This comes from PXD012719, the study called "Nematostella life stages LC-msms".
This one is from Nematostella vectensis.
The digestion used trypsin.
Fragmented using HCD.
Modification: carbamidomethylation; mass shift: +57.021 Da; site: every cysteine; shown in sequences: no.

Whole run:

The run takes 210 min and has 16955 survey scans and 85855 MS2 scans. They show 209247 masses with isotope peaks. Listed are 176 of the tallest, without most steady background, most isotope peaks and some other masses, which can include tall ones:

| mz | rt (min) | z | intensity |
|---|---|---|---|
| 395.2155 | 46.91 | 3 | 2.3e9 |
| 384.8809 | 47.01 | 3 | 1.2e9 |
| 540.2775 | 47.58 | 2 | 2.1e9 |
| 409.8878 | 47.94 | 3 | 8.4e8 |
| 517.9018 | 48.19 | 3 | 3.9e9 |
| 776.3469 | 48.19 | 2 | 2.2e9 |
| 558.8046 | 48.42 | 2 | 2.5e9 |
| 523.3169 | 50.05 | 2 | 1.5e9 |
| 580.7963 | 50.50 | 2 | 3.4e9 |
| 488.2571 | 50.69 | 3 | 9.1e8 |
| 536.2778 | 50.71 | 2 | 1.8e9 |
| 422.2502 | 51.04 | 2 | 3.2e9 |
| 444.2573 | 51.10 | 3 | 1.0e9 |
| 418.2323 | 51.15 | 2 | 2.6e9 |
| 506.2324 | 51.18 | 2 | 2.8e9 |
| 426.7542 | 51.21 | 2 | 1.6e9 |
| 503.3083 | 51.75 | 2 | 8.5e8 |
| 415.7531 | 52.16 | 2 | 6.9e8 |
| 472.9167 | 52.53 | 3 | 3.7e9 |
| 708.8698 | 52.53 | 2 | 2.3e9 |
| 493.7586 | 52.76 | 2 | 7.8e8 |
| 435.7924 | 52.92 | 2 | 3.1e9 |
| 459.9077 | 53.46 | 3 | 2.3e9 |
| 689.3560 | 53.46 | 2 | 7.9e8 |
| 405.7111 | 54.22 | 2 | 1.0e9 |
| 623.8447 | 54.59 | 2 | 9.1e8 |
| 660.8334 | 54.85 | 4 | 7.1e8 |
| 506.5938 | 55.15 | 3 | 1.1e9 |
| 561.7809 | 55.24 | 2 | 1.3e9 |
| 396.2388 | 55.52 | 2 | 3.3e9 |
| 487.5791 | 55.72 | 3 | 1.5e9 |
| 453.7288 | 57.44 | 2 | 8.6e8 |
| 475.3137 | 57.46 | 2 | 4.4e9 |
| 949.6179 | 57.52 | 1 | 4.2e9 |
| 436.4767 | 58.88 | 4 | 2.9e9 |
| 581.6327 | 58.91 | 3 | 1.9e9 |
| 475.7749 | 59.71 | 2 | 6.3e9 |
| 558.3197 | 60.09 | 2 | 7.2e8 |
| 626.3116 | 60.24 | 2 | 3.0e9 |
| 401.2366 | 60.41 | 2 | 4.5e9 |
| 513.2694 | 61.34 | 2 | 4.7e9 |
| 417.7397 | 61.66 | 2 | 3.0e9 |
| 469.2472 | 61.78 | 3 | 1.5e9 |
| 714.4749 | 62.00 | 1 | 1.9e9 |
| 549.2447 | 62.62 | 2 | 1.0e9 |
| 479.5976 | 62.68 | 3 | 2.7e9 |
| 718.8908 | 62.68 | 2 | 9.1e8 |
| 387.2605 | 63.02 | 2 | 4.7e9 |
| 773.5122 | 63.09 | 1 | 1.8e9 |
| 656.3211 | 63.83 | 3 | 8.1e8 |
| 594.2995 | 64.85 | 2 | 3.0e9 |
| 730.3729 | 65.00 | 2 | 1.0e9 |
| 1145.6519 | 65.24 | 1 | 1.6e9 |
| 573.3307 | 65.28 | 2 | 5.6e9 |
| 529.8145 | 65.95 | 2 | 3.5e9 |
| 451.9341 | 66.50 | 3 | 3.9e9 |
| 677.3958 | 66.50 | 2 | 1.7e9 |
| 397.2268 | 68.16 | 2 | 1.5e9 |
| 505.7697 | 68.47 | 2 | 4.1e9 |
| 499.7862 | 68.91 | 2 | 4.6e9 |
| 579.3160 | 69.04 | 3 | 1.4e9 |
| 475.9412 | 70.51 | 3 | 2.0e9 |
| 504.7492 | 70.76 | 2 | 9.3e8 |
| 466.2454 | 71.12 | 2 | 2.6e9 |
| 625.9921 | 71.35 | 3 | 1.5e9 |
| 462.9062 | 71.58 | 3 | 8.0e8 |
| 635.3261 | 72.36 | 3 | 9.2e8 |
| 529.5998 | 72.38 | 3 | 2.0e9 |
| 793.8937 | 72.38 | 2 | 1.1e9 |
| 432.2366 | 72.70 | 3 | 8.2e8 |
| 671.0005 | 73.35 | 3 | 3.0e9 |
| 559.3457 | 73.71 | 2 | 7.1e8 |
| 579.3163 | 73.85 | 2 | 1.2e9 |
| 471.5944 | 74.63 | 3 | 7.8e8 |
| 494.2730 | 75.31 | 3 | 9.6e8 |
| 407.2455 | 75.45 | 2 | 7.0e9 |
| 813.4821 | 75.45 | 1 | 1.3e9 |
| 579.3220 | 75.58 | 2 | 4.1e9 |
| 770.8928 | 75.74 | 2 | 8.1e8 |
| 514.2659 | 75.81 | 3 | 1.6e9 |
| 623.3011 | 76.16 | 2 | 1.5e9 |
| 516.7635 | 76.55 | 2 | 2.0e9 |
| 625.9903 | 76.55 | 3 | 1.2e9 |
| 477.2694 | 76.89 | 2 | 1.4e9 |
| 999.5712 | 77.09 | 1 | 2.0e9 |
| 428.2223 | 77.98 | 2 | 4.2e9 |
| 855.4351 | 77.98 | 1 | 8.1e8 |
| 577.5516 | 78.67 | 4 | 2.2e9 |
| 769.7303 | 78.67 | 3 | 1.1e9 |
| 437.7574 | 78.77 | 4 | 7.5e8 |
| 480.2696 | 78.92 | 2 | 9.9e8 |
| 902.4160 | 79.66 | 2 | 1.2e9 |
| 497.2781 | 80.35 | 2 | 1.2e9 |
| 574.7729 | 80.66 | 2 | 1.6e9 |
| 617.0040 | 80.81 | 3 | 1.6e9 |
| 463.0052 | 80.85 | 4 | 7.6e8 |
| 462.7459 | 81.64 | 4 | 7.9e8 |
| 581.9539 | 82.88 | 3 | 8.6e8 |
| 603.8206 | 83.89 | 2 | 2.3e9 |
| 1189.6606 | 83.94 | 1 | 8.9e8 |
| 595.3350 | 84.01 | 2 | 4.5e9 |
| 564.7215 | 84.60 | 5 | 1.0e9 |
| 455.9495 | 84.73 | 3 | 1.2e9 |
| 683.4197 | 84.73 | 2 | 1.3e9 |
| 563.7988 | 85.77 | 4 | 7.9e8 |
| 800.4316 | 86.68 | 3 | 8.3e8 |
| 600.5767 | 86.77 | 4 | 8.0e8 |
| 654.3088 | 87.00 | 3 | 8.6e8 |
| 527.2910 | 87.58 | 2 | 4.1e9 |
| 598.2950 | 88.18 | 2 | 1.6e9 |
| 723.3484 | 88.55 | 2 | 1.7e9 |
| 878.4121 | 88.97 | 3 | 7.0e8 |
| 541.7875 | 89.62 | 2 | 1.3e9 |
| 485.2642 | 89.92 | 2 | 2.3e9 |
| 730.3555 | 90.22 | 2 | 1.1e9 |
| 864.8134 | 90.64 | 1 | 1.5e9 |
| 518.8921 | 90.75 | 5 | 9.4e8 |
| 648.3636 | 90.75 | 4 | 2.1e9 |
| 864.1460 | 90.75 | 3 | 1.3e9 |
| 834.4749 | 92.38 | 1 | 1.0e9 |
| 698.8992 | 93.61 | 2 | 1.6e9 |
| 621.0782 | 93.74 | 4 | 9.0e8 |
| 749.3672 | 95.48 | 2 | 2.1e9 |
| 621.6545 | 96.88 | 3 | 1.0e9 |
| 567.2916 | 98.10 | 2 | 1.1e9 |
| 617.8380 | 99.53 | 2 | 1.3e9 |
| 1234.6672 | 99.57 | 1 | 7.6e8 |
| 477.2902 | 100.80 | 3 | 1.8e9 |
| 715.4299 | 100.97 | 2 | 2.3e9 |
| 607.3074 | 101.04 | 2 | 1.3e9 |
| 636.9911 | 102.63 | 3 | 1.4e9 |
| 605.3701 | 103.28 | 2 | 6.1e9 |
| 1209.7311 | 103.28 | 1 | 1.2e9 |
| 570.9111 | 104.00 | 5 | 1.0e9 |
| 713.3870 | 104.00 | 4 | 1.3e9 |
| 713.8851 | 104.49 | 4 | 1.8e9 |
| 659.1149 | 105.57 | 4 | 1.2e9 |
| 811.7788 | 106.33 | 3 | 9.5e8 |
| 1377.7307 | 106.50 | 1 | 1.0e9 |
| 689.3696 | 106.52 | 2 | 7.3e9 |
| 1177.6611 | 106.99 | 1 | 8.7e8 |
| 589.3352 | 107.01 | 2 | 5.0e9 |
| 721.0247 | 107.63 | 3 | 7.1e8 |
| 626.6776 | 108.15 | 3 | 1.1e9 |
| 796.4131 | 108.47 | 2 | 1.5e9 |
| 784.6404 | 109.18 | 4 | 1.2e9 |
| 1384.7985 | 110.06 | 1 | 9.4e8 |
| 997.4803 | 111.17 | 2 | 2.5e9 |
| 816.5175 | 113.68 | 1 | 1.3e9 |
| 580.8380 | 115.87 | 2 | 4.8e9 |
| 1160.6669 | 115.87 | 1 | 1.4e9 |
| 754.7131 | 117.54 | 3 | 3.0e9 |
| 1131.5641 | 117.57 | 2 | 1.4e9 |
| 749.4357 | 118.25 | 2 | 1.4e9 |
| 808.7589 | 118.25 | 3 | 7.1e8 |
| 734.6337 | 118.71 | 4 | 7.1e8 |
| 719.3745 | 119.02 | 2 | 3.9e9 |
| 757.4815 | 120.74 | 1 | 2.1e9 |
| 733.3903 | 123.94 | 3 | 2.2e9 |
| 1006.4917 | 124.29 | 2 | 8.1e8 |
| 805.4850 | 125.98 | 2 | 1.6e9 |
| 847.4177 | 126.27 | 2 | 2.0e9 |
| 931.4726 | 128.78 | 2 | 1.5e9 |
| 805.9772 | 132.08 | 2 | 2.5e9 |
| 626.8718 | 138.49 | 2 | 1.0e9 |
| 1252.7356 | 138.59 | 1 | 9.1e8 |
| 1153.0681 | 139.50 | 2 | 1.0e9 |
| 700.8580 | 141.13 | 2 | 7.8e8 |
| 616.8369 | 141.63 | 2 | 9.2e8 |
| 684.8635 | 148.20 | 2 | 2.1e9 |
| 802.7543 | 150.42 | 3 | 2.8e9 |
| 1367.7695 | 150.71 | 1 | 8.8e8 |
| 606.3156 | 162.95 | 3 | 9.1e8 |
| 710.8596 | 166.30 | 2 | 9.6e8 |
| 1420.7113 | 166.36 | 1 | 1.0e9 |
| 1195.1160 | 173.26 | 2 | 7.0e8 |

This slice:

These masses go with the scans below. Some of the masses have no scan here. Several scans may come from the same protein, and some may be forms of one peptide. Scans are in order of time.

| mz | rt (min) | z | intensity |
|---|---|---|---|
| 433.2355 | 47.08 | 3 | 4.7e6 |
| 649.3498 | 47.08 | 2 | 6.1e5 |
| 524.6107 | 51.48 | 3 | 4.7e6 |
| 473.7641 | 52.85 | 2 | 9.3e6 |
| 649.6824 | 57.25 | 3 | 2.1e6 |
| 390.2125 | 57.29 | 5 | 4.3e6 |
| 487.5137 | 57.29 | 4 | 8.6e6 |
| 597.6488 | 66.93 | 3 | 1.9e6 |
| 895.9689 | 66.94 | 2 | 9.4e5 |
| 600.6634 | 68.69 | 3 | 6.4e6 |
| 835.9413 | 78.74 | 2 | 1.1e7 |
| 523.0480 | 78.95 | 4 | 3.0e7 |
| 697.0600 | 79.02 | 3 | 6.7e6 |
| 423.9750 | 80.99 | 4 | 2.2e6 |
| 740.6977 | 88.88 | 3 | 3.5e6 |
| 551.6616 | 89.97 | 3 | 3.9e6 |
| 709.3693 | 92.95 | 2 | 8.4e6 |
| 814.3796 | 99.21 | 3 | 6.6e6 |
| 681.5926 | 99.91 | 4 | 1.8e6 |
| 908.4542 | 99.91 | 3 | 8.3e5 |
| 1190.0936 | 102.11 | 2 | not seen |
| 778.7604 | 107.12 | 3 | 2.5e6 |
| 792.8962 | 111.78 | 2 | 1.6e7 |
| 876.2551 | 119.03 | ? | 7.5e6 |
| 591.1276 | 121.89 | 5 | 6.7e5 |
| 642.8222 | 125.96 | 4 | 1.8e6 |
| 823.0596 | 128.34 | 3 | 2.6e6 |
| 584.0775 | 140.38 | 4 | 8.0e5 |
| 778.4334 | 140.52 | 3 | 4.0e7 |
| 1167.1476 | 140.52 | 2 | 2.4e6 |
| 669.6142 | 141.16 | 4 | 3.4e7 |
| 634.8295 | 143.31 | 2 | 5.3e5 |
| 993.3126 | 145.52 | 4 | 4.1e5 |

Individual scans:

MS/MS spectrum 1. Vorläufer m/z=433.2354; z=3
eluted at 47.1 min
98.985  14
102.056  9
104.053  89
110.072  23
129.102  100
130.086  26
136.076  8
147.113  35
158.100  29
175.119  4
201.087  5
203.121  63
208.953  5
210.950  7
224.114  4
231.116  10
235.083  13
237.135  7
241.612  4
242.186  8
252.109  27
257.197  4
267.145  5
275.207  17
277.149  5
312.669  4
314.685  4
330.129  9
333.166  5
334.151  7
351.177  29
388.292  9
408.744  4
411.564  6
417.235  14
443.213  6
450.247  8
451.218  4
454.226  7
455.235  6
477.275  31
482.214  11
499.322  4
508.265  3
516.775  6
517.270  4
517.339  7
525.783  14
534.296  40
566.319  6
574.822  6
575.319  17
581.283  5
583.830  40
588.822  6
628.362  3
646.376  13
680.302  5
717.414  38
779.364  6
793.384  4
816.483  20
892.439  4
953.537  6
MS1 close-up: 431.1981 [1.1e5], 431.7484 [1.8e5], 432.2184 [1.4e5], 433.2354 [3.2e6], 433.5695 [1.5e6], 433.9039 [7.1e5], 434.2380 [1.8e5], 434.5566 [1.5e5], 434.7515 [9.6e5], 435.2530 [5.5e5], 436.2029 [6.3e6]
Ion assignments:
y1 +K 147.113
y2 +K 275.207
y3 +L 388.292
y4 +E 517.339
y5 +E 646.376
y6 +A 717.414
y7 +V 816.483
y7 2+ 408.744
y8 +H 953.537
y8 2+ 477.275
y9 2+ +N 534.296
y10 2+ +V 583.830
b2 +MV 231.116
b4 +NH 482.214
b4 2+ 241.612
b5 +V 581.283
y1-H2O 129.102
y1-NH3 130.086
y2-H2O 257.197
y4-H2O 499.322
y5-H2O 628.362
y5-H2O 2+ 314.685
y9-NH3 2+ 525.783
y10-H2O 2+ 574.822
y10-NH3 2+ 575.319
a2 203.121
a4 454.226
internal-AE 201.087
internal-NH-CO 224.114
internal-HV 237.135
internal-LK 242.186
internal-NH 252.109
internal-AEE 330.129
internal-VNH 351.177
internal-AEEL 443.213
internal-VNHV 450.247
imm. E 102.056
imm. M 104.053
imm. H 110.072
Best candidate: MVNHVAEELKK
Probability correct: 0.99
Could also be: n/a
Protein: Peptidase M20 dimerisation domain-containing protein (NEMVEDRAFT_v1g183701, A7RZC0)

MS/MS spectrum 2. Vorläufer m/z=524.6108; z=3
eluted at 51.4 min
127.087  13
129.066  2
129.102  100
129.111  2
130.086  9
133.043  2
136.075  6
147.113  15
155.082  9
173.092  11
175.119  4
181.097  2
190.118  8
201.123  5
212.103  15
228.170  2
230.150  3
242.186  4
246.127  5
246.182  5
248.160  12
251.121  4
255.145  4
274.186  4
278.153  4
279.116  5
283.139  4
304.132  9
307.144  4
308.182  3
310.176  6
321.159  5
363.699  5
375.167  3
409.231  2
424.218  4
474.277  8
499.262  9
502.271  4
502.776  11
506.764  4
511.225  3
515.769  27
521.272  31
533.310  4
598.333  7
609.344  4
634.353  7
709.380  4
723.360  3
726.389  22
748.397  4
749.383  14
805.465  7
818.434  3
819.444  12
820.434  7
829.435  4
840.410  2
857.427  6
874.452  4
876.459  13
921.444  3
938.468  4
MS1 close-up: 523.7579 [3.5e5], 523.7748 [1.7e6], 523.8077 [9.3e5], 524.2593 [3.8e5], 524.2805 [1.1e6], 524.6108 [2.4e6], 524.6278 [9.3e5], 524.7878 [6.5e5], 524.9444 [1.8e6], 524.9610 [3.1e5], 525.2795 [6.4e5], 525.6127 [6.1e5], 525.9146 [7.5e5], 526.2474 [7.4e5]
Ion assignments:
y1 +K 147.113
y2 +Y 310.176
y3 +N 424.218
y4 +P 521.272
y5 +L 634.353
y6 +D 749.383
b2 +IK 242.186
b10 938.468
y1-H2O 129.102
y1-NH3 130.086
b10-NH3 921.444
internal-PNA 283.139
internal-PNY 375.167
internal-PNAGNG 511.225
imm. Y 136.075
Best candidate: IKPNAGNGADLPNYK
Probability correct: 0.99
Could also be: n/a
Protein: Nuclear migration protein nudC (NEMVEDRAFT_v1g161193, A7RPB6)

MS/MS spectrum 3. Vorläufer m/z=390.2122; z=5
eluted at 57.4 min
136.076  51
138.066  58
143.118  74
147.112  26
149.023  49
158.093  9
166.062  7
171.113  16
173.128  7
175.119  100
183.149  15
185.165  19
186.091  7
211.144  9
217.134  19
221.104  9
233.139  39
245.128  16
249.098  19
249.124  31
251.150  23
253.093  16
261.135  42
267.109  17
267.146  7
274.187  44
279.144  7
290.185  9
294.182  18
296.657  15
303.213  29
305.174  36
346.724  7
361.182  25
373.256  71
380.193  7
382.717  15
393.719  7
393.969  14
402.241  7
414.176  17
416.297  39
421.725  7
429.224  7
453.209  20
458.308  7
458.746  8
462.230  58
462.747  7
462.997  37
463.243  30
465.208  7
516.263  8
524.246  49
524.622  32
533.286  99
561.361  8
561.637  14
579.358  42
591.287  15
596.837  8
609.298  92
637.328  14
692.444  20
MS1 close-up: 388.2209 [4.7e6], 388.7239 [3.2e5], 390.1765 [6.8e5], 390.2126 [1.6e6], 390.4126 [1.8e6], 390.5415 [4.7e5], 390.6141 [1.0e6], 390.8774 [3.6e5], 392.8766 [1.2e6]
Ion assignments:
y1 +R 175.119
y2 +K 303.213
y3 +I 416.297
y4 +Y 579.358
y4 2+ 290.185
y5 +L 692.444
y5 2+ 346.724
y9 2+ 596.837
y12 3+ +HIE 524.622
y1-NH3 158.093
y6-H2O 2+ 402.241
internal-EHI 380.193
internal-FEH 414.176
imm. Y 136.076
Best candidate: VFEHIEKNEELYIKR
Probability correct: 0.99
Could also be: n/a
Protein: Peptidase M20 dimerisation domain-containing protein (NEMVEDRAFT_v1g183701, A7RZC0)

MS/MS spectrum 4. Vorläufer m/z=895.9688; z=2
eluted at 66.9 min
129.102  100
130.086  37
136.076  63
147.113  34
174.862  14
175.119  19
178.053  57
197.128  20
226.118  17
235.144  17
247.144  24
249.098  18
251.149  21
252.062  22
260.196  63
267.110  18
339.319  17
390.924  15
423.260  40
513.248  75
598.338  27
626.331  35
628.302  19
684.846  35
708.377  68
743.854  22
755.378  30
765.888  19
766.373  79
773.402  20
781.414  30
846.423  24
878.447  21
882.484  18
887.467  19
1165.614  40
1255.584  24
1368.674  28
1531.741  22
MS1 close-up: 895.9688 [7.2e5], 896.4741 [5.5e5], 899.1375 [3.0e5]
Relative to scan 3, this peptide measures about 156.10 Da lighter. Moved by the same mass: that scan's y2 to 147.113 (y1 here), y3 to 260.196 (y2 here), y4 to 423.260 (y3 here).
Ion assignments:
y1 +K 147.113
y2 +I 260.196
y3 +Y 423.260
y9 1165.614
y11 2+ +HI 708.377
y13 2+ +FE 846.423
b2 +VF 247.144
b4 +EH 513.248
b5 +I 626.331
b6 +E 755.378
b10 1255.584
b10 2+ 628.302
b11 +L 1368.674
b11 2+ 684.846
b12 +Y 1531.741
b12 2+ 766.373
y1-H2O 129.102
y1-NH3 130.086
a5 598.338
precursor-NH3 2+ 887.467
internal-EH-H2O 249.098
internal-HI 251.149
internal-EH 267.110
imm. Y 136.076
Best candidate: VFEHIEKNEELYIK
Probability correct: 0.99
Could also be: n/a
Protein: Peptidase M20 dimerisation domain-containing protein (NEMVEDRAFT_v1g183701, A7RZC0)

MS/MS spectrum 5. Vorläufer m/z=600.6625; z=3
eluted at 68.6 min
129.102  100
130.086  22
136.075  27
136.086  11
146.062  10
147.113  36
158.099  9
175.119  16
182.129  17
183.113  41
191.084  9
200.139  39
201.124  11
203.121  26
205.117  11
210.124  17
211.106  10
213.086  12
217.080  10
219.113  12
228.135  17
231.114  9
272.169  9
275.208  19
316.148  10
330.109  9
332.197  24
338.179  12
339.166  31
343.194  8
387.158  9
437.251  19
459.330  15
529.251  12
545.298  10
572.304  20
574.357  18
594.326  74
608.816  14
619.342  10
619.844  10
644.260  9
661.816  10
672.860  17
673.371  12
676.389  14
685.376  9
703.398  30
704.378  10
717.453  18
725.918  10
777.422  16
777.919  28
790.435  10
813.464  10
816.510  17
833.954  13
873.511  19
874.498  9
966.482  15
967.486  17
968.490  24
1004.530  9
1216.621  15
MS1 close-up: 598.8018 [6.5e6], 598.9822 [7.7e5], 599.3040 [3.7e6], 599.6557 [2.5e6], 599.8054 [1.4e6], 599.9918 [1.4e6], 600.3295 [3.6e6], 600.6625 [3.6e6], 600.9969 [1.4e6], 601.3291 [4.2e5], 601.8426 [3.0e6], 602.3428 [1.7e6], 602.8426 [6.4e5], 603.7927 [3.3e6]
Ion assignments:
y1 +K 147.113
y2 +K 275.208
y4 +AL 459.330
y5 +D 574.357
y6 +E 703.398
y8 +GL 873.511
y8 2+ 437.251
y9 +M 1004.530
y11 +PD 1216.621
y11 2+ 608.816
y12 2+ +K 672.860
b2 +QV 228.135
y1-H2O 129.102
y1-NH3 130.086
y6-H2O 2+ 343.194
y14-NH3 2+ 777.919
b2-H2O 210.124
b2-NH3 211.106
b3-H2O 338.179
b3-NH3 339.166
b6-NH3 2+ 332.197
b7-H2O 777.422
b9-NH3 966.482
b12-H2O 2+ 661.816
a2 200.139
precursor-H2O 3+ 594.326
internal-PD 213.086
b9-NH3 M+1 967.486
Best candidate: QVQVKPDMGLEDALKK with an M+1 precursor
Probability correct: 0.99
Could also be: n/a
Protein: DJ-1/PfpI domain-containing protein (NEMVEDRAFT_v1g190290, A7SJ12)

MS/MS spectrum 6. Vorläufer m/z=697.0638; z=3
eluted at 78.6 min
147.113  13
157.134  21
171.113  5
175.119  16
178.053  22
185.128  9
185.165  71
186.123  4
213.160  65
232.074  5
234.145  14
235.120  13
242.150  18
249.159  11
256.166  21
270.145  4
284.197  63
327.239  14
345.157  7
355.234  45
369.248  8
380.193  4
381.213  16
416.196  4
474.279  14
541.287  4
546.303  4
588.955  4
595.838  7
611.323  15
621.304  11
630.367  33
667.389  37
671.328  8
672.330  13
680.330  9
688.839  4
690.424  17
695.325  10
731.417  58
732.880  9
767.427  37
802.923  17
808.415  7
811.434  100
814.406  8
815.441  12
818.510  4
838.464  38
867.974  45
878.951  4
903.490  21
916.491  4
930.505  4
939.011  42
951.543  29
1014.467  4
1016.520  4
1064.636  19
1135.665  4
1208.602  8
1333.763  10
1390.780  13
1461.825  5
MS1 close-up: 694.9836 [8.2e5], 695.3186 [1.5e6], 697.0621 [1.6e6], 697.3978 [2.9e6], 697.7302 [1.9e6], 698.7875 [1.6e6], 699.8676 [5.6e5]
Ion assignments:
y1 +R 175.119
y5 474.279
y7 +GV 630.367
y8 +H 767.427
y9 +A 838.464
y10 +L 951.543
y11 +L 1064.636
y12 +A 1135.665
y14 +PT 1333.763
y14 2+ 667.389
y15 +G 1390.780
y16 +A 1461.825
y16 2+ 731.417
y17 2+ +C 811.434
y18 2+ +I 867.974
y19 2+ +A 903.490
y20 2+ +A 939.011
b2 +IV 213.160
b3 +A 284.197
b4 +A 355.234
y17-NH3 2+ 802.923
y20-NH3 2+ 930.505
a2 185.165
a4 327.239
internal-AI-CO 157.134
internal-VA 171.113
internal-AI 185.128
internal-GK 186.123
internal-CA 232.074
internal-VAA 242.150
internal-AAI 256.166
internal-PTA 270.145
internal-AIC 345.157
internal-ALLA 369.248
internal-AAIC 416.196
Best candidate: IVAAICAGPTALLAHGVGGGKR
Probability correct: 0.99
Could also be: n/a
Protein: DJ-1/PfpI domain-containing protein (NEMVEDRAFT_v1g190290, A7SJ12)

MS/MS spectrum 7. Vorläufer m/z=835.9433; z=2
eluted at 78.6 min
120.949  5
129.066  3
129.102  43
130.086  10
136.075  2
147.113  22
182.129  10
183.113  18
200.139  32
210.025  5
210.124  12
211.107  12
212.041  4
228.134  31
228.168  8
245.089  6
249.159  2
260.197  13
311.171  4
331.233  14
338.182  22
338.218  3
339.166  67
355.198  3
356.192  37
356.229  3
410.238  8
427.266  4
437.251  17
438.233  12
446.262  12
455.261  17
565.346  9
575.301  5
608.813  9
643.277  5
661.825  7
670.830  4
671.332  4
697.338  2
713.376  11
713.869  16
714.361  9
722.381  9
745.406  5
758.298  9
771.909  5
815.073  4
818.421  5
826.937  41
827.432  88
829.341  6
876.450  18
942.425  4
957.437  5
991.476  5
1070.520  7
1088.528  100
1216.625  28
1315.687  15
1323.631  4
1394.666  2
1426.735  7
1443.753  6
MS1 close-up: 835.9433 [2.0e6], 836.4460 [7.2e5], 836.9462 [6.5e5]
Ion assignments:
y1 +K 147.113
y2 +L 260.197
y3 +A 331.233
y4 +D 446.262
y5 +E 575.301
y7 +GL 745.406
y8 +M 876.450
y9 +D 991.476
y10 +P 1088.528
y11 +K 1216.625
y11 2+ 608.813
y12 +V 1315.687
y13 +Q 1443.753
y13 2+ 722.381
y14 2+ +V 771.909
b2 +QV 228.134
b3 +Q 356.192
b4 +V 455.261
b12 2+ 670.830
y1-H2O 129.102
y1-NH3 130.086
y10-H2O 1070.520
y13-NH3 1426.735
y13-H2O 2+ 713.376
y13-NH3 2+ 713.869
b2-H2O 210.124
b2-NH3 211.107
b3-H2O 338.182
b3-NH3 339.166
b4-H2O 437.251
b4-NH3 438.233
b5-H2O 565.346
b12-NH3 1323.631
b12-H2O 2+ 661.825
b13-NH3 1394.666
b13-H2O 2+ 697.338
a2 200.139
a4 427.266
precursor-H2O 2+ 826.937
precursor-NH3 2+ 827.432
internal-VK 228.168
internal-QVK 356.229
internal-PDMGLE 643.277
b12 2+ M+1 671.332
Best candidate: QVQVKPDMGLEDALK
Probability correct: 0.99
Could also be: n/a
Protein: DJ-1/PfpI domain-containing protein (NEMVEDRAFT_v1g190290, A7SJ12)

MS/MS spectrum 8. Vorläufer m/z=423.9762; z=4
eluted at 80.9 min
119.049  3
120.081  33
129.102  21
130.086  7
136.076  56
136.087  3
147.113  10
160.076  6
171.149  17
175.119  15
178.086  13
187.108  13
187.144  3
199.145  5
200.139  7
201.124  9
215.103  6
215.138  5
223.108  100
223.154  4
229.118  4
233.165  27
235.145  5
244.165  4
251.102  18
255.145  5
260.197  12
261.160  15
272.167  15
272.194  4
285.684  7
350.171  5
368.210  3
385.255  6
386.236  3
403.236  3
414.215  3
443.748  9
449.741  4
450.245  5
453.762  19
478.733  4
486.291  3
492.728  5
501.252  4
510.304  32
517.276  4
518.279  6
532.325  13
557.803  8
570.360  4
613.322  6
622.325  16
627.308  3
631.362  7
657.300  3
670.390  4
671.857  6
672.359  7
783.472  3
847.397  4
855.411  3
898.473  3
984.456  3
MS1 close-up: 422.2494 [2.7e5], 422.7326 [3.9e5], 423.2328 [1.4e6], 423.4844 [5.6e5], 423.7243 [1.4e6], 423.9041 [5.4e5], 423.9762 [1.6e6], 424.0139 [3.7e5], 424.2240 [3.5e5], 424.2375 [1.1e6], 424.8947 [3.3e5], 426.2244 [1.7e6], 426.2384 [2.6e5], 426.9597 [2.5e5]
Ion assignments: no assignments
Best candidate: no reliable match

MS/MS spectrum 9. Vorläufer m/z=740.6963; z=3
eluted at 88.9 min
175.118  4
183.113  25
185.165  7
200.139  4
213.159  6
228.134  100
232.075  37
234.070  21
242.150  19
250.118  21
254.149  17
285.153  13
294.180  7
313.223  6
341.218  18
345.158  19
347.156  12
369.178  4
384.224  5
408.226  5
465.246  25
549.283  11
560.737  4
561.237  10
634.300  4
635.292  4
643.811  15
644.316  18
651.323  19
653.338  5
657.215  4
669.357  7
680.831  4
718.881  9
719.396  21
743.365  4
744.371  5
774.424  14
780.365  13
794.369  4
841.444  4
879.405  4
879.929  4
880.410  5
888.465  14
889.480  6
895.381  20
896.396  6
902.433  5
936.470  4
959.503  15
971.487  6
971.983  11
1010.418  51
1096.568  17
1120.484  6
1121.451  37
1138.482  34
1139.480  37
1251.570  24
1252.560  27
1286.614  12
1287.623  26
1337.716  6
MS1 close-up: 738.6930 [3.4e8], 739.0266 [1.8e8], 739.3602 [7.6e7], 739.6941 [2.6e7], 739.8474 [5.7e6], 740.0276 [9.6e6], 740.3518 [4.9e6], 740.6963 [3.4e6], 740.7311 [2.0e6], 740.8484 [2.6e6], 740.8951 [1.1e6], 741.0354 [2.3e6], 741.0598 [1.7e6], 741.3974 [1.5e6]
Ion assignments: no assignments
Best candidate: unidentified

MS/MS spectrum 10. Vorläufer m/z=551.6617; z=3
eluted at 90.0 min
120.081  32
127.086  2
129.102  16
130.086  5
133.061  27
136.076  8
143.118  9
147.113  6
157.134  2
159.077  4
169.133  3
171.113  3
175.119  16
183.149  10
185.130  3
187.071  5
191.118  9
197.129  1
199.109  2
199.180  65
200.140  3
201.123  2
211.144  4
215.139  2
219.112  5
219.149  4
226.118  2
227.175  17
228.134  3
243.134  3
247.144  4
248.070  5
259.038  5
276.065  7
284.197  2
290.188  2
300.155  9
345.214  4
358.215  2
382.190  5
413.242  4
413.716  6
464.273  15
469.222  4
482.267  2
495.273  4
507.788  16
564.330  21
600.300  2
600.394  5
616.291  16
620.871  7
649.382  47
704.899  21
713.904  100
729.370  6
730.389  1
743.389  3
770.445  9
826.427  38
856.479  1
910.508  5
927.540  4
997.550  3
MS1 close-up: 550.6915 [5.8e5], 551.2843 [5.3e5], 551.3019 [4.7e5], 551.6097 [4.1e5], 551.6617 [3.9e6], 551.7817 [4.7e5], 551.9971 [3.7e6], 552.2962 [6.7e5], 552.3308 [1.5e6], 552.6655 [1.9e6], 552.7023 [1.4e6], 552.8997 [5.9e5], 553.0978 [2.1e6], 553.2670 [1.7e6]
Ion assignments:
y1 +R 175.119
y5 600.394
y8 +PTE 927.540
y8 2+ 464.273
y9 2+ +S 507.788
y10 2+ +L 564.330
y11 2+ +L 620.871
y12 2+ +G 649.382
y13 2+ +E 713.904
y14 2+ +I 770.445
b2 +LI 227.175
b4 +EG 413.242
y8-NH3 910.508
y9-NH3 997.550
y13-H2O 2+ 704.899
a2 199.180
internal-GL-CO 143.118
internal-EG-CO 159.077
internal-GL 171.113
internal-EG 187.071
internal-PT 199.109
internal-LS 201.123
internal-IE-CO 215.139
internal-IE 243.134
internal-GLL 284.197
internal-IEG 300.155
Best candidate: LIEGLLSPTEGIVRR
Probability correct: 0.99
Could also be: n/a
Protein: ATP-binding cassette sub-family F member 2 (NEMVEDRAFT_v1g244883, A7SFE5)

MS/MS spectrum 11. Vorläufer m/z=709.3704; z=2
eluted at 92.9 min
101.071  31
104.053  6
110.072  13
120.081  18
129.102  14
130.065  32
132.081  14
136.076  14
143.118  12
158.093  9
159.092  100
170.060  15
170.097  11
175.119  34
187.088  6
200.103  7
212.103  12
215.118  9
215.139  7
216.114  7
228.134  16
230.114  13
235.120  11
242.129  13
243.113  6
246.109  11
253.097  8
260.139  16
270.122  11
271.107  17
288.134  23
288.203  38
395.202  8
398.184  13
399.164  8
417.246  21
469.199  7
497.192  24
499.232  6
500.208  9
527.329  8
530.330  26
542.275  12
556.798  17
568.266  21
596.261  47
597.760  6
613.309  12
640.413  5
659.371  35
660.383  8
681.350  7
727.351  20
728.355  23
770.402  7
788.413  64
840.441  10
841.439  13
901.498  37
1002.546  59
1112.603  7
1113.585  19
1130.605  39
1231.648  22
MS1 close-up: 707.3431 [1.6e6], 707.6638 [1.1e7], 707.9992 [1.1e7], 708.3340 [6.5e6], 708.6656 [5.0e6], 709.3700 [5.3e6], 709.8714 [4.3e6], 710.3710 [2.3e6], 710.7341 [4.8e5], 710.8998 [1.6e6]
Ion assignments:
y1 +R 175.119
y2 +L 288.203
y3 +E 417.246
y4 +I 530.330
y5 +E 659.371
y6 +E 788.413
y7 +L 901.498
y8 +T 1002.546
y9 +Q 1130.605
y10 +T 1231.648
b2 +WT 288.134
y1-NH3 158.093
y6-H2O 770.402
y9-H2O 1112.603
y9-NH3 1113.585
y9-H2O 2+ 556.798
b2-H2O 270.122
b3-H2O 398.184
b3-NH3 399.164
b4-H2O 499.232
a2 260.139
internal-TQ-H2O 212.103
internal-TL 215.139
internal-TQ 230.114
imm. Q 101.071
imm. W 159.092
Best candidate: WTQTLEEIELR
Probability correct: 0.99
Could also be: n/a
Protein: Nuclear migration protein nudC (NEMVEDRAFT_v1g161193, A7RPB6)

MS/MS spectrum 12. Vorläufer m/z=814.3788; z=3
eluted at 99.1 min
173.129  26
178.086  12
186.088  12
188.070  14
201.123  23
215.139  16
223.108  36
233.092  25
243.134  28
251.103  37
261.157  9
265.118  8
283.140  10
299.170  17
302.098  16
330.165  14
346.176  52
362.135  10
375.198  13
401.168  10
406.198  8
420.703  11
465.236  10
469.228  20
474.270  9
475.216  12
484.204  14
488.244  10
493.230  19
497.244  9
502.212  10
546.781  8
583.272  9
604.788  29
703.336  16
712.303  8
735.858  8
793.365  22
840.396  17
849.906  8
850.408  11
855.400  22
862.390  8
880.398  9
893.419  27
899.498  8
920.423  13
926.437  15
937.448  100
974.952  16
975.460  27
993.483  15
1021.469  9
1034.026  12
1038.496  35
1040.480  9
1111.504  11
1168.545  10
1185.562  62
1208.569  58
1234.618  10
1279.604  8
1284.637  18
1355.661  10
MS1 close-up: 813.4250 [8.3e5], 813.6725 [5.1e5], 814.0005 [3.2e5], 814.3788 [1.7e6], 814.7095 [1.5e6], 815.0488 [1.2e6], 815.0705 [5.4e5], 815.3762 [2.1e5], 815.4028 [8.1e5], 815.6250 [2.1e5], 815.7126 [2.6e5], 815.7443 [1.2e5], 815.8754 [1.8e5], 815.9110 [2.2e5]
Ion assignments:
y2 +NK 261.157
y3 +N 375.198
y4 +V 474.270
y6 +ND 703.336
y7 +H 840.396
y7 2+ 420.703
y8 +P 937.448
y8 2+ 469.228
y9 +T 1038.496
y10 +F 1185.562
y11 +V 1284.637
y12 +A 1355.661
y13 2+ +D 735.858
y14 2+ +D 793.365
y15 2+ +L 849.906
y16 2+ +S 893.419
y17 2+ +Y 974.952
b2 +YS 251.103
b4 +LE 493.230
y8-NH3 920.423
y9-NH3 1021.469
y10-NH3 1168.545
b2-H2O 233.092
b3-H2O 346.176
b4-H2O 475.216
a2 223.108
a4 465.236
internal-SL-CO 173.129
internal-SL 201.123
internal-LE-CO 215.139
internal-LE 243.134
internal-DDA 302.098
internal-SLE 330.165
internal-DDAV 401.168
internal-LEY 406.198
y15 2+ M+1 850.408
y17 2+ M+1 975.460
Best candidate: YSLEYSLDDAVFTPHNDVNNK
Probability correct: 0.75
Could also be: n/a

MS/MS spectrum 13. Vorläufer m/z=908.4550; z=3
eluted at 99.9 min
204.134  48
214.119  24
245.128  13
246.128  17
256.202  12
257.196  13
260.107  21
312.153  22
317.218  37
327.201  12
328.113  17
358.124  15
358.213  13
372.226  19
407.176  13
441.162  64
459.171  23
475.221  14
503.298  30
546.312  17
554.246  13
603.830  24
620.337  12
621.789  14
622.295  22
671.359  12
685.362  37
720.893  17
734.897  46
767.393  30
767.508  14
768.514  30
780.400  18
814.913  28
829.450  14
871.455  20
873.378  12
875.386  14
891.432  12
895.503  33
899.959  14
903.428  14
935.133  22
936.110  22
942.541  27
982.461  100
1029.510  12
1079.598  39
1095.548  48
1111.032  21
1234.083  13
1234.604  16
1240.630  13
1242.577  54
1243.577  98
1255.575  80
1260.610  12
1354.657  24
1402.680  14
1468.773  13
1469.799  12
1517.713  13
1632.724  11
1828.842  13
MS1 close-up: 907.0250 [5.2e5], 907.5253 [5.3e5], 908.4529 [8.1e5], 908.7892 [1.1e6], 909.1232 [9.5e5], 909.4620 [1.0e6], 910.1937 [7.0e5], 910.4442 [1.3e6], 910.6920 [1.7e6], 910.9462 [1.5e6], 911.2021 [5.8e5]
Ion assignments:
y2 +GK 204.134
y3 +L 317.218
y4 +W 503.298
y6 +NY 780.400
y8 +SD 982.461
y9 +I 1095.548
y10 +C 1255.575
y11 +V 1354.657
y12 +Y 1517.713
y13 +D 1632.724
y15 +PV 1828.842
y20 2+ 1234.083
b2 +KK 257.196
b3 +D 372.226
b5 +TF 620.337
b7 +FK 895.503
b9 2+ +PV 546.312
b10 2+ +D 603.830
b11 2+ +Y 685.362
b12 +V 1468.773
b12 2+ 734.897
b13 2+ +C 814.913
b14 2+ +I 871.455
b17 2+ +SDN 1029.510
b18 2+ +Y 1111.032
b20 2+ +WL 1260.610
internal-VC 260.107
internal-PVD 312.153
internal-PVDY 475.221
Best candidate: KKDTFFKPVDYVCISDNYWLGK
Probability correct: 0.99
Could also be: n/a
Protein: Peptidase M20 dimerisation domain-containing protein (NEMVEDRAFT_v1g183701, A7RZC0)

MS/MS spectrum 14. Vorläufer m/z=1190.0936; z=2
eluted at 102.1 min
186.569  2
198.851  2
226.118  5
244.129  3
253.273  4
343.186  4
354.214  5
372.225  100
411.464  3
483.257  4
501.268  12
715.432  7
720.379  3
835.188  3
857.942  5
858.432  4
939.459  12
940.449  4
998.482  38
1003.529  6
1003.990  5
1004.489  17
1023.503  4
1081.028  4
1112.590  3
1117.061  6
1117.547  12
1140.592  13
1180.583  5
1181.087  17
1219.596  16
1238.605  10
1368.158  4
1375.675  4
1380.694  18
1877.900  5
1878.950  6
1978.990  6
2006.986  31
Ion assignments:
y4 372.225
y5 +E 501.268
y9 939.459
y12 +GIE 1238.605
y13 +H 1375.675
b2 +WR 343.186
b8 1003.529
b9 +H 1140.592
b12 2+ +GIE 720.379
b15 2+ +GAF 857.942
b16 +Y 1877.900
b17 +E 2006.986
b17 2+ 1003.990
b19 2+ +PG 1081.028
y4-H2O 354.214
y5-H2O 483.257
a17 1978.990
precursor-H2O 2+ 1180.583
precursor-NH3 2+ 1181.087
internal-PGA 226.118
b17 2+ M+1 1004.489
Best candidate: WRYPSLSIHGIEGAFYEPGAK with an M+1 precursor
Probability correct: 0.40
Could also be: n/a
Protein: Peptidase M20 dimerisation domain-containing protein (NEMVEDRAFT_v1g183701, A7RZC0), if the peptide is right

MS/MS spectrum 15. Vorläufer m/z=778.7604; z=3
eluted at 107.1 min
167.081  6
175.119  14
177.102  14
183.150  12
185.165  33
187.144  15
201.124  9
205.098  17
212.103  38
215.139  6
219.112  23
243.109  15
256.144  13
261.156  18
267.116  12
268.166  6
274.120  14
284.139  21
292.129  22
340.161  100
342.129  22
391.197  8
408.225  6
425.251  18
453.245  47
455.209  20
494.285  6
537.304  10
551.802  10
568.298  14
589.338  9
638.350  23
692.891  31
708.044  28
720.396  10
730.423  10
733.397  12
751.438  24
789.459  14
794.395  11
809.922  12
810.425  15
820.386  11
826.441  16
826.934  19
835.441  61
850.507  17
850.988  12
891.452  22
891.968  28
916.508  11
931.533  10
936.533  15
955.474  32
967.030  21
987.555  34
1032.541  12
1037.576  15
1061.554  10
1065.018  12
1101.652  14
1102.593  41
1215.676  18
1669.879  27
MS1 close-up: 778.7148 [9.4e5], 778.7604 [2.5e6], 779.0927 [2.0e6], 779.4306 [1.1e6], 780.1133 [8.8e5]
Ion assignments:
y2 +NK 261.156
y4 +YL 537.304
y5 +T 638.350
y6 +I 751.438
y7 +V 850.507
y8 +H 987.555
y8 2+ 494.285
y9 +N(deam) 1102.593
y9 2+ 551.802
y10 +I 1215.676
y14 1669.879
y14 2+ 835.441
y18 2+ 1061.554
y18 3+ 708.044
b18 2+ 1037.576
y12-H2O 2+ 720.396
y14-H2O 2+ 826.441
y14-NH3 2+ 826.934
a2 185.165
internal-PNQ 340.161
internal-PDE 342.129
internal-YLN 391.197
internal-PNQI 453.245
internal-PDEII 568.298
Best candidate: LVPNQIPDEIIN(deam)HVITYLNK
Probability correct: 0.99
Could also be: n/a
Protein: Peptidase M20 dimerisation domain-containing protein (NEMVEDRAFT_v1g183701, A7RZC0)

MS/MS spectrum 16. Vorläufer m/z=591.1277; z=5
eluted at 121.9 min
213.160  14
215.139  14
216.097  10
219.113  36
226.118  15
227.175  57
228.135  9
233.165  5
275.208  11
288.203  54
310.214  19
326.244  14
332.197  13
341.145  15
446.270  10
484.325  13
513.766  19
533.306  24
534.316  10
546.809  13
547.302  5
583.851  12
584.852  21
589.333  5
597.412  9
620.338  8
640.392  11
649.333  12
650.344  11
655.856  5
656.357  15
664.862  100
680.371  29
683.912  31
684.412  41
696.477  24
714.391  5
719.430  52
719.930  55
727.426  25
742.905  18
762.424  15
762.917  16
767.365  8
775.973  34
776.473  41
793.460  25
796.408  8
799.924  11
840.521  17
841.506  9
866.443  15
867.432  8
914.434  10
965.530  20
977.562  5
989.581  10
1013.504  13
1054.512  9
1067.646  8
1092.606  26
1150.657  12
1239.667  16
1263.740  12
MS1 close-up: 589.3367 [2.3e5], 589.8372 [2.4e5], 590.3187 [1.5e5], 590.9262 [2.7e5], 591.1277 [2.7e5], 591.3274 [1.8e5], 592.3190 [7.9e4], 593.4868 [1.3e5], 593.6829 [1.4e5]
Ion assignments:
y2 +KK 275.208
y6 727.426
y7 +I 840.521
y9 +NI 1067.646
y9 2+ 534.316
y10 2+ +T 584.852
y11 2+ +C 664.862
y12 2+ +V 714.391
y13 2+ +G 742.905
y14 2+ +N 799.924
b2 +IL 227.175
b3 +V 326.244
b9 977.562
b10 +D 1092.606
b10 2+ 546.809
b11 +F 1239.667
b11 2+ 620.338
b14 2+ +LNG 762.424
y10-H2O 1150.657
y11-H2O 2+ 655.856
y11-NH3 2+ 656.357
Best candidate: ILVIVSHSQDFLNGVCTNIIHMALKK with an M+1 precursor
Probability correct: 0.98
Could also be: n/a
Protein: ATP-binding cassette sub-family F member 2 (NEMVEDRAFT_v1g244883, A7SFE5)

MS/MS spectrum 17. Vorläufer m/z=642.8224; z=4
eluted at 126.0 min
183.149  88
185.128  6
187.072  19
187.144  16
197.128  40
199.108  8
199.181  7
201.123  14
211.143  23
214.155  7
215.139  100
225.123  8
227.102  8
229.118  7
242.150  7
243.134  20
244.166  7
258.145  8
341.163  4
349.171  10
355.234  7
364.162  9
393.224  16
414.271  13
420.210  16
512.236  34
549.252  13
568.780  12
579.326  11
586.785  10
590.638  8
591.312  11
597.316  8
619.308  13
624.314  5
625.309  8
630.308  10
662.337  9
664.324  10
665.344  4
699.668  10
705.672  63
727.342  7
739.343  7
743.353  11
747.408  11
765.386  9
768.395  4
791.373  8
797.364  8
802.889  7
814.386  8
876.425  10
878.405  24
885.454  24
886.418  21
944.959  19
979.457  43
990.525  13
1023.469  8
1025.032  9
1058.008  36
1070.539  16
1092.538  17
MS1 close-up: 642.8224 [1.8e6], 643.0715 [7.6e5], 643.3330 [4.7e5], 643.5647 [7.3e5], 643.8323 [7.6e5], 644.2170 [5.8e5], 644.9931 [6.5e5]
Ion assignments:
y3 +SDK 349.171
y4 +A 420.210
y5 +E 549.252
y6 +I 662.337
y7 +E 791.373
y8 +S 878.405
y9 +T 979.457
y10 +L 1092.538
y14 2+ 802.889
y15 2+ +F 876.425
y16 2+ +H 944.959
y16 3+ 630.308
y18 2+ +PE 1058.008
y18 3+ 705.672
y19 3+ +I 743.353
b2 +EI 243.134
b2-H2O 225.123
a2 215.139
internal-IP-CO 183.149
internal-PE-CO 199.108
internal-DI-CO 201.123
internal-IP 211.143
internal-PE 227.102
internal-DI 229.118
internal-PEH 364.162
internal-PEHFDI 739.343
Best candidate: EIPIPEHFDIFHLTSEIEASDK with an M+1 precursor
Probability correct: 0.99
Could also be: n/a
Protein: ATP-binding cassette sub-family F member 2 (NEMVEDRAFT_v1g244883, A7SFE5)

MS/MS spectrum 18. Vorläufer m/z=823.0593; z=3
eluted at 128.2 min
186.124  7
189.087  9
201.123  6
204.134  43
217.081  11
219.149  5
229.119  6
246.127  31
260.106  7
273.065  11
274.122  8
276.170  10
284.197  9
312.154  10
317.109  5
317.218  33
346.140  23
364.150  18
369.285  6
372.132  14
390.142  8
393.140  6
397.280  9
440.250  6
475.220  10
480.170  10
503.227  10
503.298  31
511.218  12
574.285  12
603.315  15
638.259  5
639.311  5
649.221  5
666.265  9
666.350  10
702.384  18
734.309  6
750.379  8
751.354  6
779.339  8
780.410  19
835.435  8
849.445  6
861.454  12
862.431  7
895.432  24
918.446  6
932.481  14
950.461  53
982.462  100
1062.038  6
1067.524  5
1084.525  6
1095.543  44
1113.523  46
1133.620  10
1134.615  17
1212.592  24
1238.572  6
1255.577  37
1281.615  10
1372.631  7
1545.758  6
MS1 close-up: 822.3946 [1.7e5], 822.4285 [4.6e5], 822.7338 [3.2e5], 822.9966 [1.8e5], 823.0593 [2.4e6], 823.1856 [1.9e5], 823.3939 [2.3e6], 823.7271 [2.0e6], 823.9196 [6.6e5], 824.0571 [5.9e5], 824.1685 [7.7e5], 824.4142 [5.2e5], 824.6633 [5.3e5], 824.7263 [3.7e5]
Compared with scan 13, the neutral mass is about 256.19 Da lighter. Shared peaks include that scan's y2, y3, y4, y6, y8, y9 and y10. Moved by the same mass: that scan's b5 to 364.150 (b3 here), b7 to 639.311 (b5 here), b12 to 1212.592 (b10 here).
Ion assignments:
y2 +GK 204.134
y3 +L 317.218
y4 +W 503.298
y6 +NY 780.410
y7 +D 895.432
y8 +S 982.462
y9 +I 1095.543
y10 +C 1255.577
b2 +DT 217.081
b3 +F 364.150
b4 +F 511.218
b5 +K 639.311
b7 +PV 835.435
b8 +D 950.461
b9 +Y 1113.523
b10 +V 1212.592
b11 +C 1372.631
y2-H2O 186.124
b3-H2O 346.140
a2 189.087
internal-IS 201.123
internal-CI-CO 246.127
internal-VC 260.106
internal-CI 274.122
internal-FK 276.170
internal-PVD 312.154
internal-SDN 317.109
internal-DNY 393.140
internal-KPVD 440.250
internal-PVDY 475.220
internal-SDNY 480.170
internal-PVDYV 574.285
Best candidate: DTFFKPVDYVCISDNYWLGK
Probability correct: 0.99
Could also be: n/a
Protein: Peptidase M20 dimerisation domain-containing protein (NEMVEDRAFT_v1g183701, A7RZC0)

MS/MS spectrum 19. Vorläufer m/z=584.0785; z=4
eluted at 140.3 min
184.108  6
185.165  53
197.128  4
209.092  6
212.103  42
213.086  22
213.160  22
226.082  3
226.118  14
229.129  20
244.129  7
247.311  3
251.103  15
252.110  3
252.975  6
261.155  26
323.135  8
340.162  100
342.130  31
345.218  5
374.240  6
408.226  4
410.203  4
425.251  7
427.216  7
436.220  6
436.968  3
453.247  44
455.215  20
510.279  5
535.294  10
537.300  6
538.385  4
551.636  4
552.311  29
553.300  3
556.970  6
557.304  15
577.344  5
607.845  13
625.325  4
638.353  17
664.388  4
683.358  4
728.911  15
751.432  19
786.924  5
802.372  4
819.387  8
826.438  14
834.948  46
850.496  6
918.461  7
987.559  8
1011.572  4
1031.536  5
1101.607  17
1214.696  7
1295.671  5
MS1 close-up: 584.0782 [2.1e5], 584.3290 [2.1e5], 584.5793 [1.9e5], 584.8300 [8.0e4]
Compared with scan 15, the neutral mass is about 0.97 Da lighter. The peaks in common include scan 15's y2, y4, y5, y6, y7 and y8. Moved by the same mass, divided by the ion's charge: scan 15's y9 to 1101.607, y10 to 1214.696, y14 2+ to 834.948.
Ion assignments:
y2 +NK 261.155
y3 +L 374.240
y4 +Y 537.300
y5 +T 638.353
y6 +I 751.432
y7 +V 850.496
y8 +H 987.559
y9 +N 1101.607
y10 +I 1214.696
y10 2+ 607.845
y11 2+ +I 664.388
y12 2+ +E 728.911
y14 2+ +PD 834.948
y14 3+ 556.970
b2 +LV 213.160
b5 +PNQ 552.311
y2-NH3 244.129
y14-NH3 2+ 826.438
b5-NH3 535.294
a2 185.165
internal-PN-CO 184.108
internal-VP 197.128
internal-PN 212.103
internal-PD 213.086
internal-NH 252.110
internal-PNQ 340.162
internal-PDE 342.130
internal-PNQI 453.247
internal-IPDE 455.215
Best candidate: LVPNQIPDEIINHVITYLNK
Probability correct: 0.99
Could also be: n/a
Protein: Peptidase M20 dimerisation domain-containing protein (NEMVEDRAFT_v1g183701, A7RZC0)

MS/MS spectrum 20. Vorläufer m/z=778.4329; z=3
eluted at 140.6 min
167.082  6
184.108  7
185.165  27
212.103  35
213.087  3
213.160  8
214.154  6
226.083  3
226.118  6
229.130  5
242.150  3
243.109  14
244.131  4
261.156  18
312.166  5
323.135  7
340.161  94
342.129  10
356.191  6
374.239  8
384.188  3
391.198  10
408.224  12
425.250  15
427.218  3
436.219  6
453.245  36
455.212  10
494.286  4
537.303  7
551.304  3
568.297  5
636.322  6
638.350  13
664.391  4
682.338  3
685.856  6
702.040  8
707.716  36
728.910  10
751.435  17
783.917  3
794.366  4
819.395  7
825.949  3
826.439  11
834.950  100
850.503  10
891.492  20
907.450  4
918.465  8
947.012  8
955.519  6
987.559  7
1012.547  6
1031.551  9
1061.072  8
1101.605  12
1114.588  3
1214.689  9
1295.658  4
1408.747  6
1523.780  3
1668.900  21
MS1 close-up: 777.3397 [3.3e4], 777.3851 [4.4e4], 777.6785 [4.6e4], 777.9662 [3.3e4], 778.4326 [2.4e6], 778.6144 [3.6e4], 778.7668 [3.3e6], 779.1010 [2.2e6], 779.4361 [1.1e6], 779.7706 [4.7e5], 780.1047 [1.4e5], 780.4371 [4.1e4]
Same neutral mass as scan 19, in a different charge state and at about the same time. Shared peaks include that scan's y6, y7, y8, y9, y10, y11 2+, y12 2+ and y14 2+.
Ion assignments:
y2 +NK 261.156
y3 +L 374.239
y4 +Y 537.303
y5 +T 638.350
y6 +I 751.435
y7 +V 850.503
y8 +H 987.559
y8 2+ 494.286
y9 +N 1101.605
y9 2+ 551.304
y10 +I 1214.689
y11 2+ +I 664.391
y12 2+ +E 728.910
y14 +PD 1668.900
y14 2+ 834.950
y15 2+ +I 891.492
y16 2+ +Q 955.519
y17 2+ +N 1012.547
y18 2+ +P 1061.072
y18 3+ 707.716
b2 +LV 213.160
y2-NH3 244.131
y14-H2O 2+ 825.949
y14-NH3 2+ 826.439
y16-NH3 2+ 947.012
a2 185.165
internal-PN-CO 184.108
internal-PN 212.103
internal-PD 213.087
internal-QI-CO 214.154
internal-QI 242.150
internal-NQ 243.109
internal-PNQ 340.161
internal-PDE 342.129
internal-NQI 356.191
internal-YLN 391.198
internal-PNQI 453.245
internal-IPDE 455.212
internal-PDEII 568.297
internal-PDEIIN 682.338
Best candidate: LVPNQIPDEIINHVITYLNK
Probability correct: 0.99
Could also be: n/a
Protein: Peptidase M20 dimerisation domain-containing protein (NEMVEDRAFT_v1g183701, A7RZC0)

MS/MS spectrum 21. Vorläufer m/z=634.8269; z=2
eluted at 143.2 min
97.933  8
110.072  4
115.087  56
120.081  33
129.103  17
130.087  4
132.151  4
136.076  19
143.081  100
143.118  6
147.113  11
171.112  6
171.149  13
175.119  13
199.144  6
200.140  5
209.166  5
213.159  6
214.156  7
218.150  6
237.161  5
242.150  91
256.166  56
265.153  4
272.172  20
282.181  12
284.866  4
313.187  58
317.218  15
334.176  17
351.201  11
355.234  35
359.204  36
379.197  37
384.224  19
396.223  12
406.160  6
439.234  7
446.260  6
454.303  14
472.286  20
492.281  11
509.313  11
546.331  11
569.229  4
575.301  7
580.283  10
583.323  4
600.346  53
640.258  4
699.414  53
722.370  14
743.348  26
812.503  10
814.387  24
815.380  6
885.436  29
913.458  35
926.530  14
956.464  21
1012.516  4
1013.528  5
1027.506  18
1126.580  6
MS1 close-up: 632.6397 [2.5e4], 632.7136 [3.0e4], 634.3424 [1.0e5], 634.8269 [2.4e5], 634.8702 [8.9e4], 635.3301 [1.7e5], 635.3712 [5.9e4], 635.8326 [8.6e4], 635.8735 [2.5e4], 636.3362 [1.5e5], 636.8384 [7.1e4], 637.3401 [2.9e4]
Ion assignments:
y1 +K 147.113
y2 +A 218.150
y3 +V 317.218
y4 +E 446.260
y5 +E 575.301
y6 +F 722.370
y7 +Y 885.436
y8 +A 956.464
y9 +A 1027.506
y10 +V 1126.580
b1 +(carb)-V 143.081
b2 +V 242.150
b3 +A 313.187
b4 +A 384.224
y1-H2O 129.103
y1-NH3 130.087
y2-H2O 200.140
a1 115.087
a2 214.156
internal-VA-CO 143.118
internal-VA 171.112
internal-FEE 406.160
imm. F 120.081
imm. Y 136.076
Best candidate: (carb)-VVAAYFEEVAK
Probability correct: 0.90
Could also be: n/a
Protein: Peptidase M20 dimerisation domain-containing protein (NEMVEDRAFT_v1g183701, A7RZC0)

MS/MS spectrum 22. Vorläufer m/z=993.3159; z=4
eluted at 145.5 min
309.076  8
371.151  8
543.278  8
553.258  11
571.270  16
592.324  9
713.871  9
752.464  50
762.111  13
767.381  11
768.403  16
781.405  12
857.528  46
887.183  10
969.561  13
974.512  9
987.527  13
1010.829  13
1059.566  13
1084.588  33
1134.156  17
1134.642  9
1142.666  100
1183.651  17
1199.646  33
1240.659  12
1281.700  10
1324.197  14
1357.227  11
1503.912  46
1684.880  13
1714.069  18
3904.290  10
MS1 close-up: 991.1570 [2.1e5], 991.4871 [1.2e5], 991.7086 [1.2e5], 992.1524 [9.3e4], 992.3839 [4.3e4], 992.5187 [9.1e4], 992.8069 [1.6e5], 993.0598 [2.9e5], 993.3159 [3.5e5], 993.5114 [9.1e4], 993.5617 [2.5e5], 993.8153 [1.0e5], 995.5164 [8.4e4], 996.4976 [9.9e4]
Ion assignments:
y15 1503.912
y15 2+ 752.464
y17 +PL 1714.069
y17 2+ 857.528
y23 2+ 1142.666
y23 3+ 762.111
b9 969.561
b10 +D 1084.588
b11 +V 1183.651
b11 2+ 592.324
b12 +G 1240.659
b16 1684.880
b25 2+ 1281.700
y23-NH3 2+ 1134.156
internal-PDGSTL 571.270
Best candidate: KLGTEVELVDVGTETLPDGSTLPLPPVLLGILGSNPAKK with an M+2 precursor
Probability correct: 0.60
Could also be: n/a
Protein: Peptidase M20 dimerisation domain-containing protein (NEMVEDRAFT_v1g183701, A7RZC0), if the peptide is right

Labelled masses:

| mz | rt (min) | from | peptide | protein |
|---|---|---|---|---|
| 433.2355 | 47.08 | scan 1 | MVNHVAEELKK | Peptidase M20 dimerisation domain-containing protein (A7RZC0) |
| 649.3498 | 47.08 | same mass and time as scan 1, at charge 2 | MVNHVAEELKK | Peptidase M20 dimerisation domain-containing protein (A7RZC0) |
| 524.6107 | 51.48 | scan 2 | IKPNAGNGADLPNYK | Nuclear migration protein nudC (A7RPB6) |
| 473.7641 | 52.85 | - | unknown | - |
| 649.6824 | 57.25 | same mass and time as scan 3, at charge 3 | VFEHIEKNEELYIKR | Peptidase M20 dimerisation domain-containing protein (A7RZC0) |
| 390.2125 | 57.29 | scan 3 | VFEHIEKNEELYIKR | Peptidase M20 dimerisation domain-containing protein (A7RZC0) |
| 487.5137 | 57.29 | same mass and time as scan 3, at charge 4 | VFEHIEKNEELYIKR | Peptidase M20 dimerisation domain-containing protein (A7RZC0) |
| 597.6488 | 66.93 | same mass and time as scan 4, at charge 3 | VFEHIEKNEELYIK | Peptidase M20 dimerisation domain-containing protein (A7RZC0) |
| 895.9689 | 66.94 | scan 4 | VFEHIEKNEELYIK | Peptidase M20 dimerisation domain-containing protein (A7RZC0) |
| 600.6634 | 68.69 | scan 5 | QVQVKPDMGLEDALKK with an M+1 precursor | DJ-1/PfpI domain-containing protein (A7SJ12) |
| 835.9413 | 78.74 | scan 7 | QVQVKPDMGLEDALK | DJ-1/PfpI domain-containing protein (A7SJ12) |
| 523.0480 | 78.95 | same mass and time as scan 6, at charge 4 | IVAAICAGPTALLAHGVGGGKR | DJ-1/PfpI domain-containing protein (A7SJ12) |
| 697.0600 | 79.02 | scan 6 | IVAAICAGPTALLAHGVGGGKR | DJ-1/PfpI domain-containing protein (A7SJ12) |
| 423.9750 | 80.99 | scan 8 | unknown | - |
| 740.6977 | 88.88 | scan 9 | unknown | - |
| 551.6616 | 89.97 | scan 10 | LIEGLLSPTEGIVRR | ATP-binding cassette sub-family F member 2 (A7SFE5) |
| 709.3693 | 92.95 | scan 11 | WTQTLEEIELR | Nuclear migration protein nudC (A7RPB6) |
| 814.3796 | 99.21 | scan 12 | YSLEYSLDDAVFTPHNDVNNK (uncertain) | - |
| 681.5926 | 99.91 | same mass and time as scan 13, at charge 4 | KKDTFFKPVDYVCISDNYWLGK | Peptidase M20 dimerisation domain-containing protein (A7RZC0) |
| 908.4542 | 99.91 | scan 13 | KKDTFFKPVDYVCISDNYWLGK | Peptidase M20 dimerisation domain-containing protein (A7RZC0) |
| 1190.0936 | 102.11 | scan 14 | WRYPSLSIHGIEGAFYEPGAK with an M+1 precursor (only a guess) | Peptidase M20 dimerisation domain-containing protein (A7RZC0), if the peptide is right |
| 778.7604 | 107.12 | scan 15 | LVPNQIPDEIIN(deam)HVITYLNK | Peptidase M20 dimerisation domain-containing protein (A7RZC0) |
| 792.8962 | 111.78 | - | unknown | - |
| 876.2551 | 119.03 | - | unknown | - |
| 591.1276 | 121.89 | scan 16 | ILVIVSHSQDFLNGVCTNIIHMALKK with an M+1 precursor | ATP-binding cassette sub-family F member 2 (A7SFE5) |
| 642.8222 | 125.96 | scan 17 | EIPIPEHFDIFHLTSEIEASDK with an M+1 precursor | ATP-binding cassette sub-family F member 2 (A7SFE5) |
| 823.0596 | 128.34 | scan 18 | DTFFKPVDYVCISDNYWLGK | Peptidase M20 dimerisation domain-containing protein (A7RZC0) |
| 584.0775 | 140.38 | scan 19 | LVPNQIPDEIINHVITYLNK | Peptidase M20 dimerisation domain-containing protein (A7RZC0) |
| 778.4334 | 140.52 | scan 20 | LVPNQIPDEIINHVITYLNK | Peptidase M20 dimerisation domain-containing protein (A7RZC0) |
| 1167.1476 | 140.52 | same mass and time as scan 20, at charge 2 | LVPNQIPDEIINHVITYLNK | Peptidase M20 dimerisation domain-containing protein (A7RZC0) |
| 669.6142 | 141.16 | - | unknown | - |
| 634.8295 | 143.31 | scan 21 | (carb)-VVAAYFEEVAK | Peptidase M20 dimerisation domain-containing protein (A7RZC0) |
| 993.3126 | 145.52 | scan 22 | KLGTEVELVDVGTETLPDGSTLPLPPVLLGILGSNPAKK with an M+2 precursor (uncertain) | Peptidase M20 dimerisation domain-containing protein (A7RZC0), if the peptide is right |

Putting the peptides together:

- Scans 1, 3, 4, 13, 15, 18, 19, 20 and 21: 7 peptides of Peptidase M20 dimerisation domain-containing protein (NEMVEDRAFT_v1g183701, A7RZC0). These scans cover residues 9-23, 46-56, 182-203, 346-365 and 464-474 of its 476 residues. Scans 14 and 22 may belong here too.
- Scans 2 and 11: 2 peptides of Nuclear migration protein nudC (NEMVEDRAFT_v1g161193, A7RPB6). These scans cover residues 144-169 of its 315 residues.
- Scans 5, 6 and 7: 3 peptides of DJ-1/PfpI domain-containing protein (NEMVEDRAFT_v1g190290, A7SJ12). These scans cover residues 52-67 and 104-125 of its 192 residues.
- Scans 10, 16 and 17: 3 peptides of ATP-binding cassette sub-family F member 2 (NEMVEDRAFT_v1g244883, A7SFE5). These scans cover residues 95-116, 238-263 and 403-417 of its 575 residues.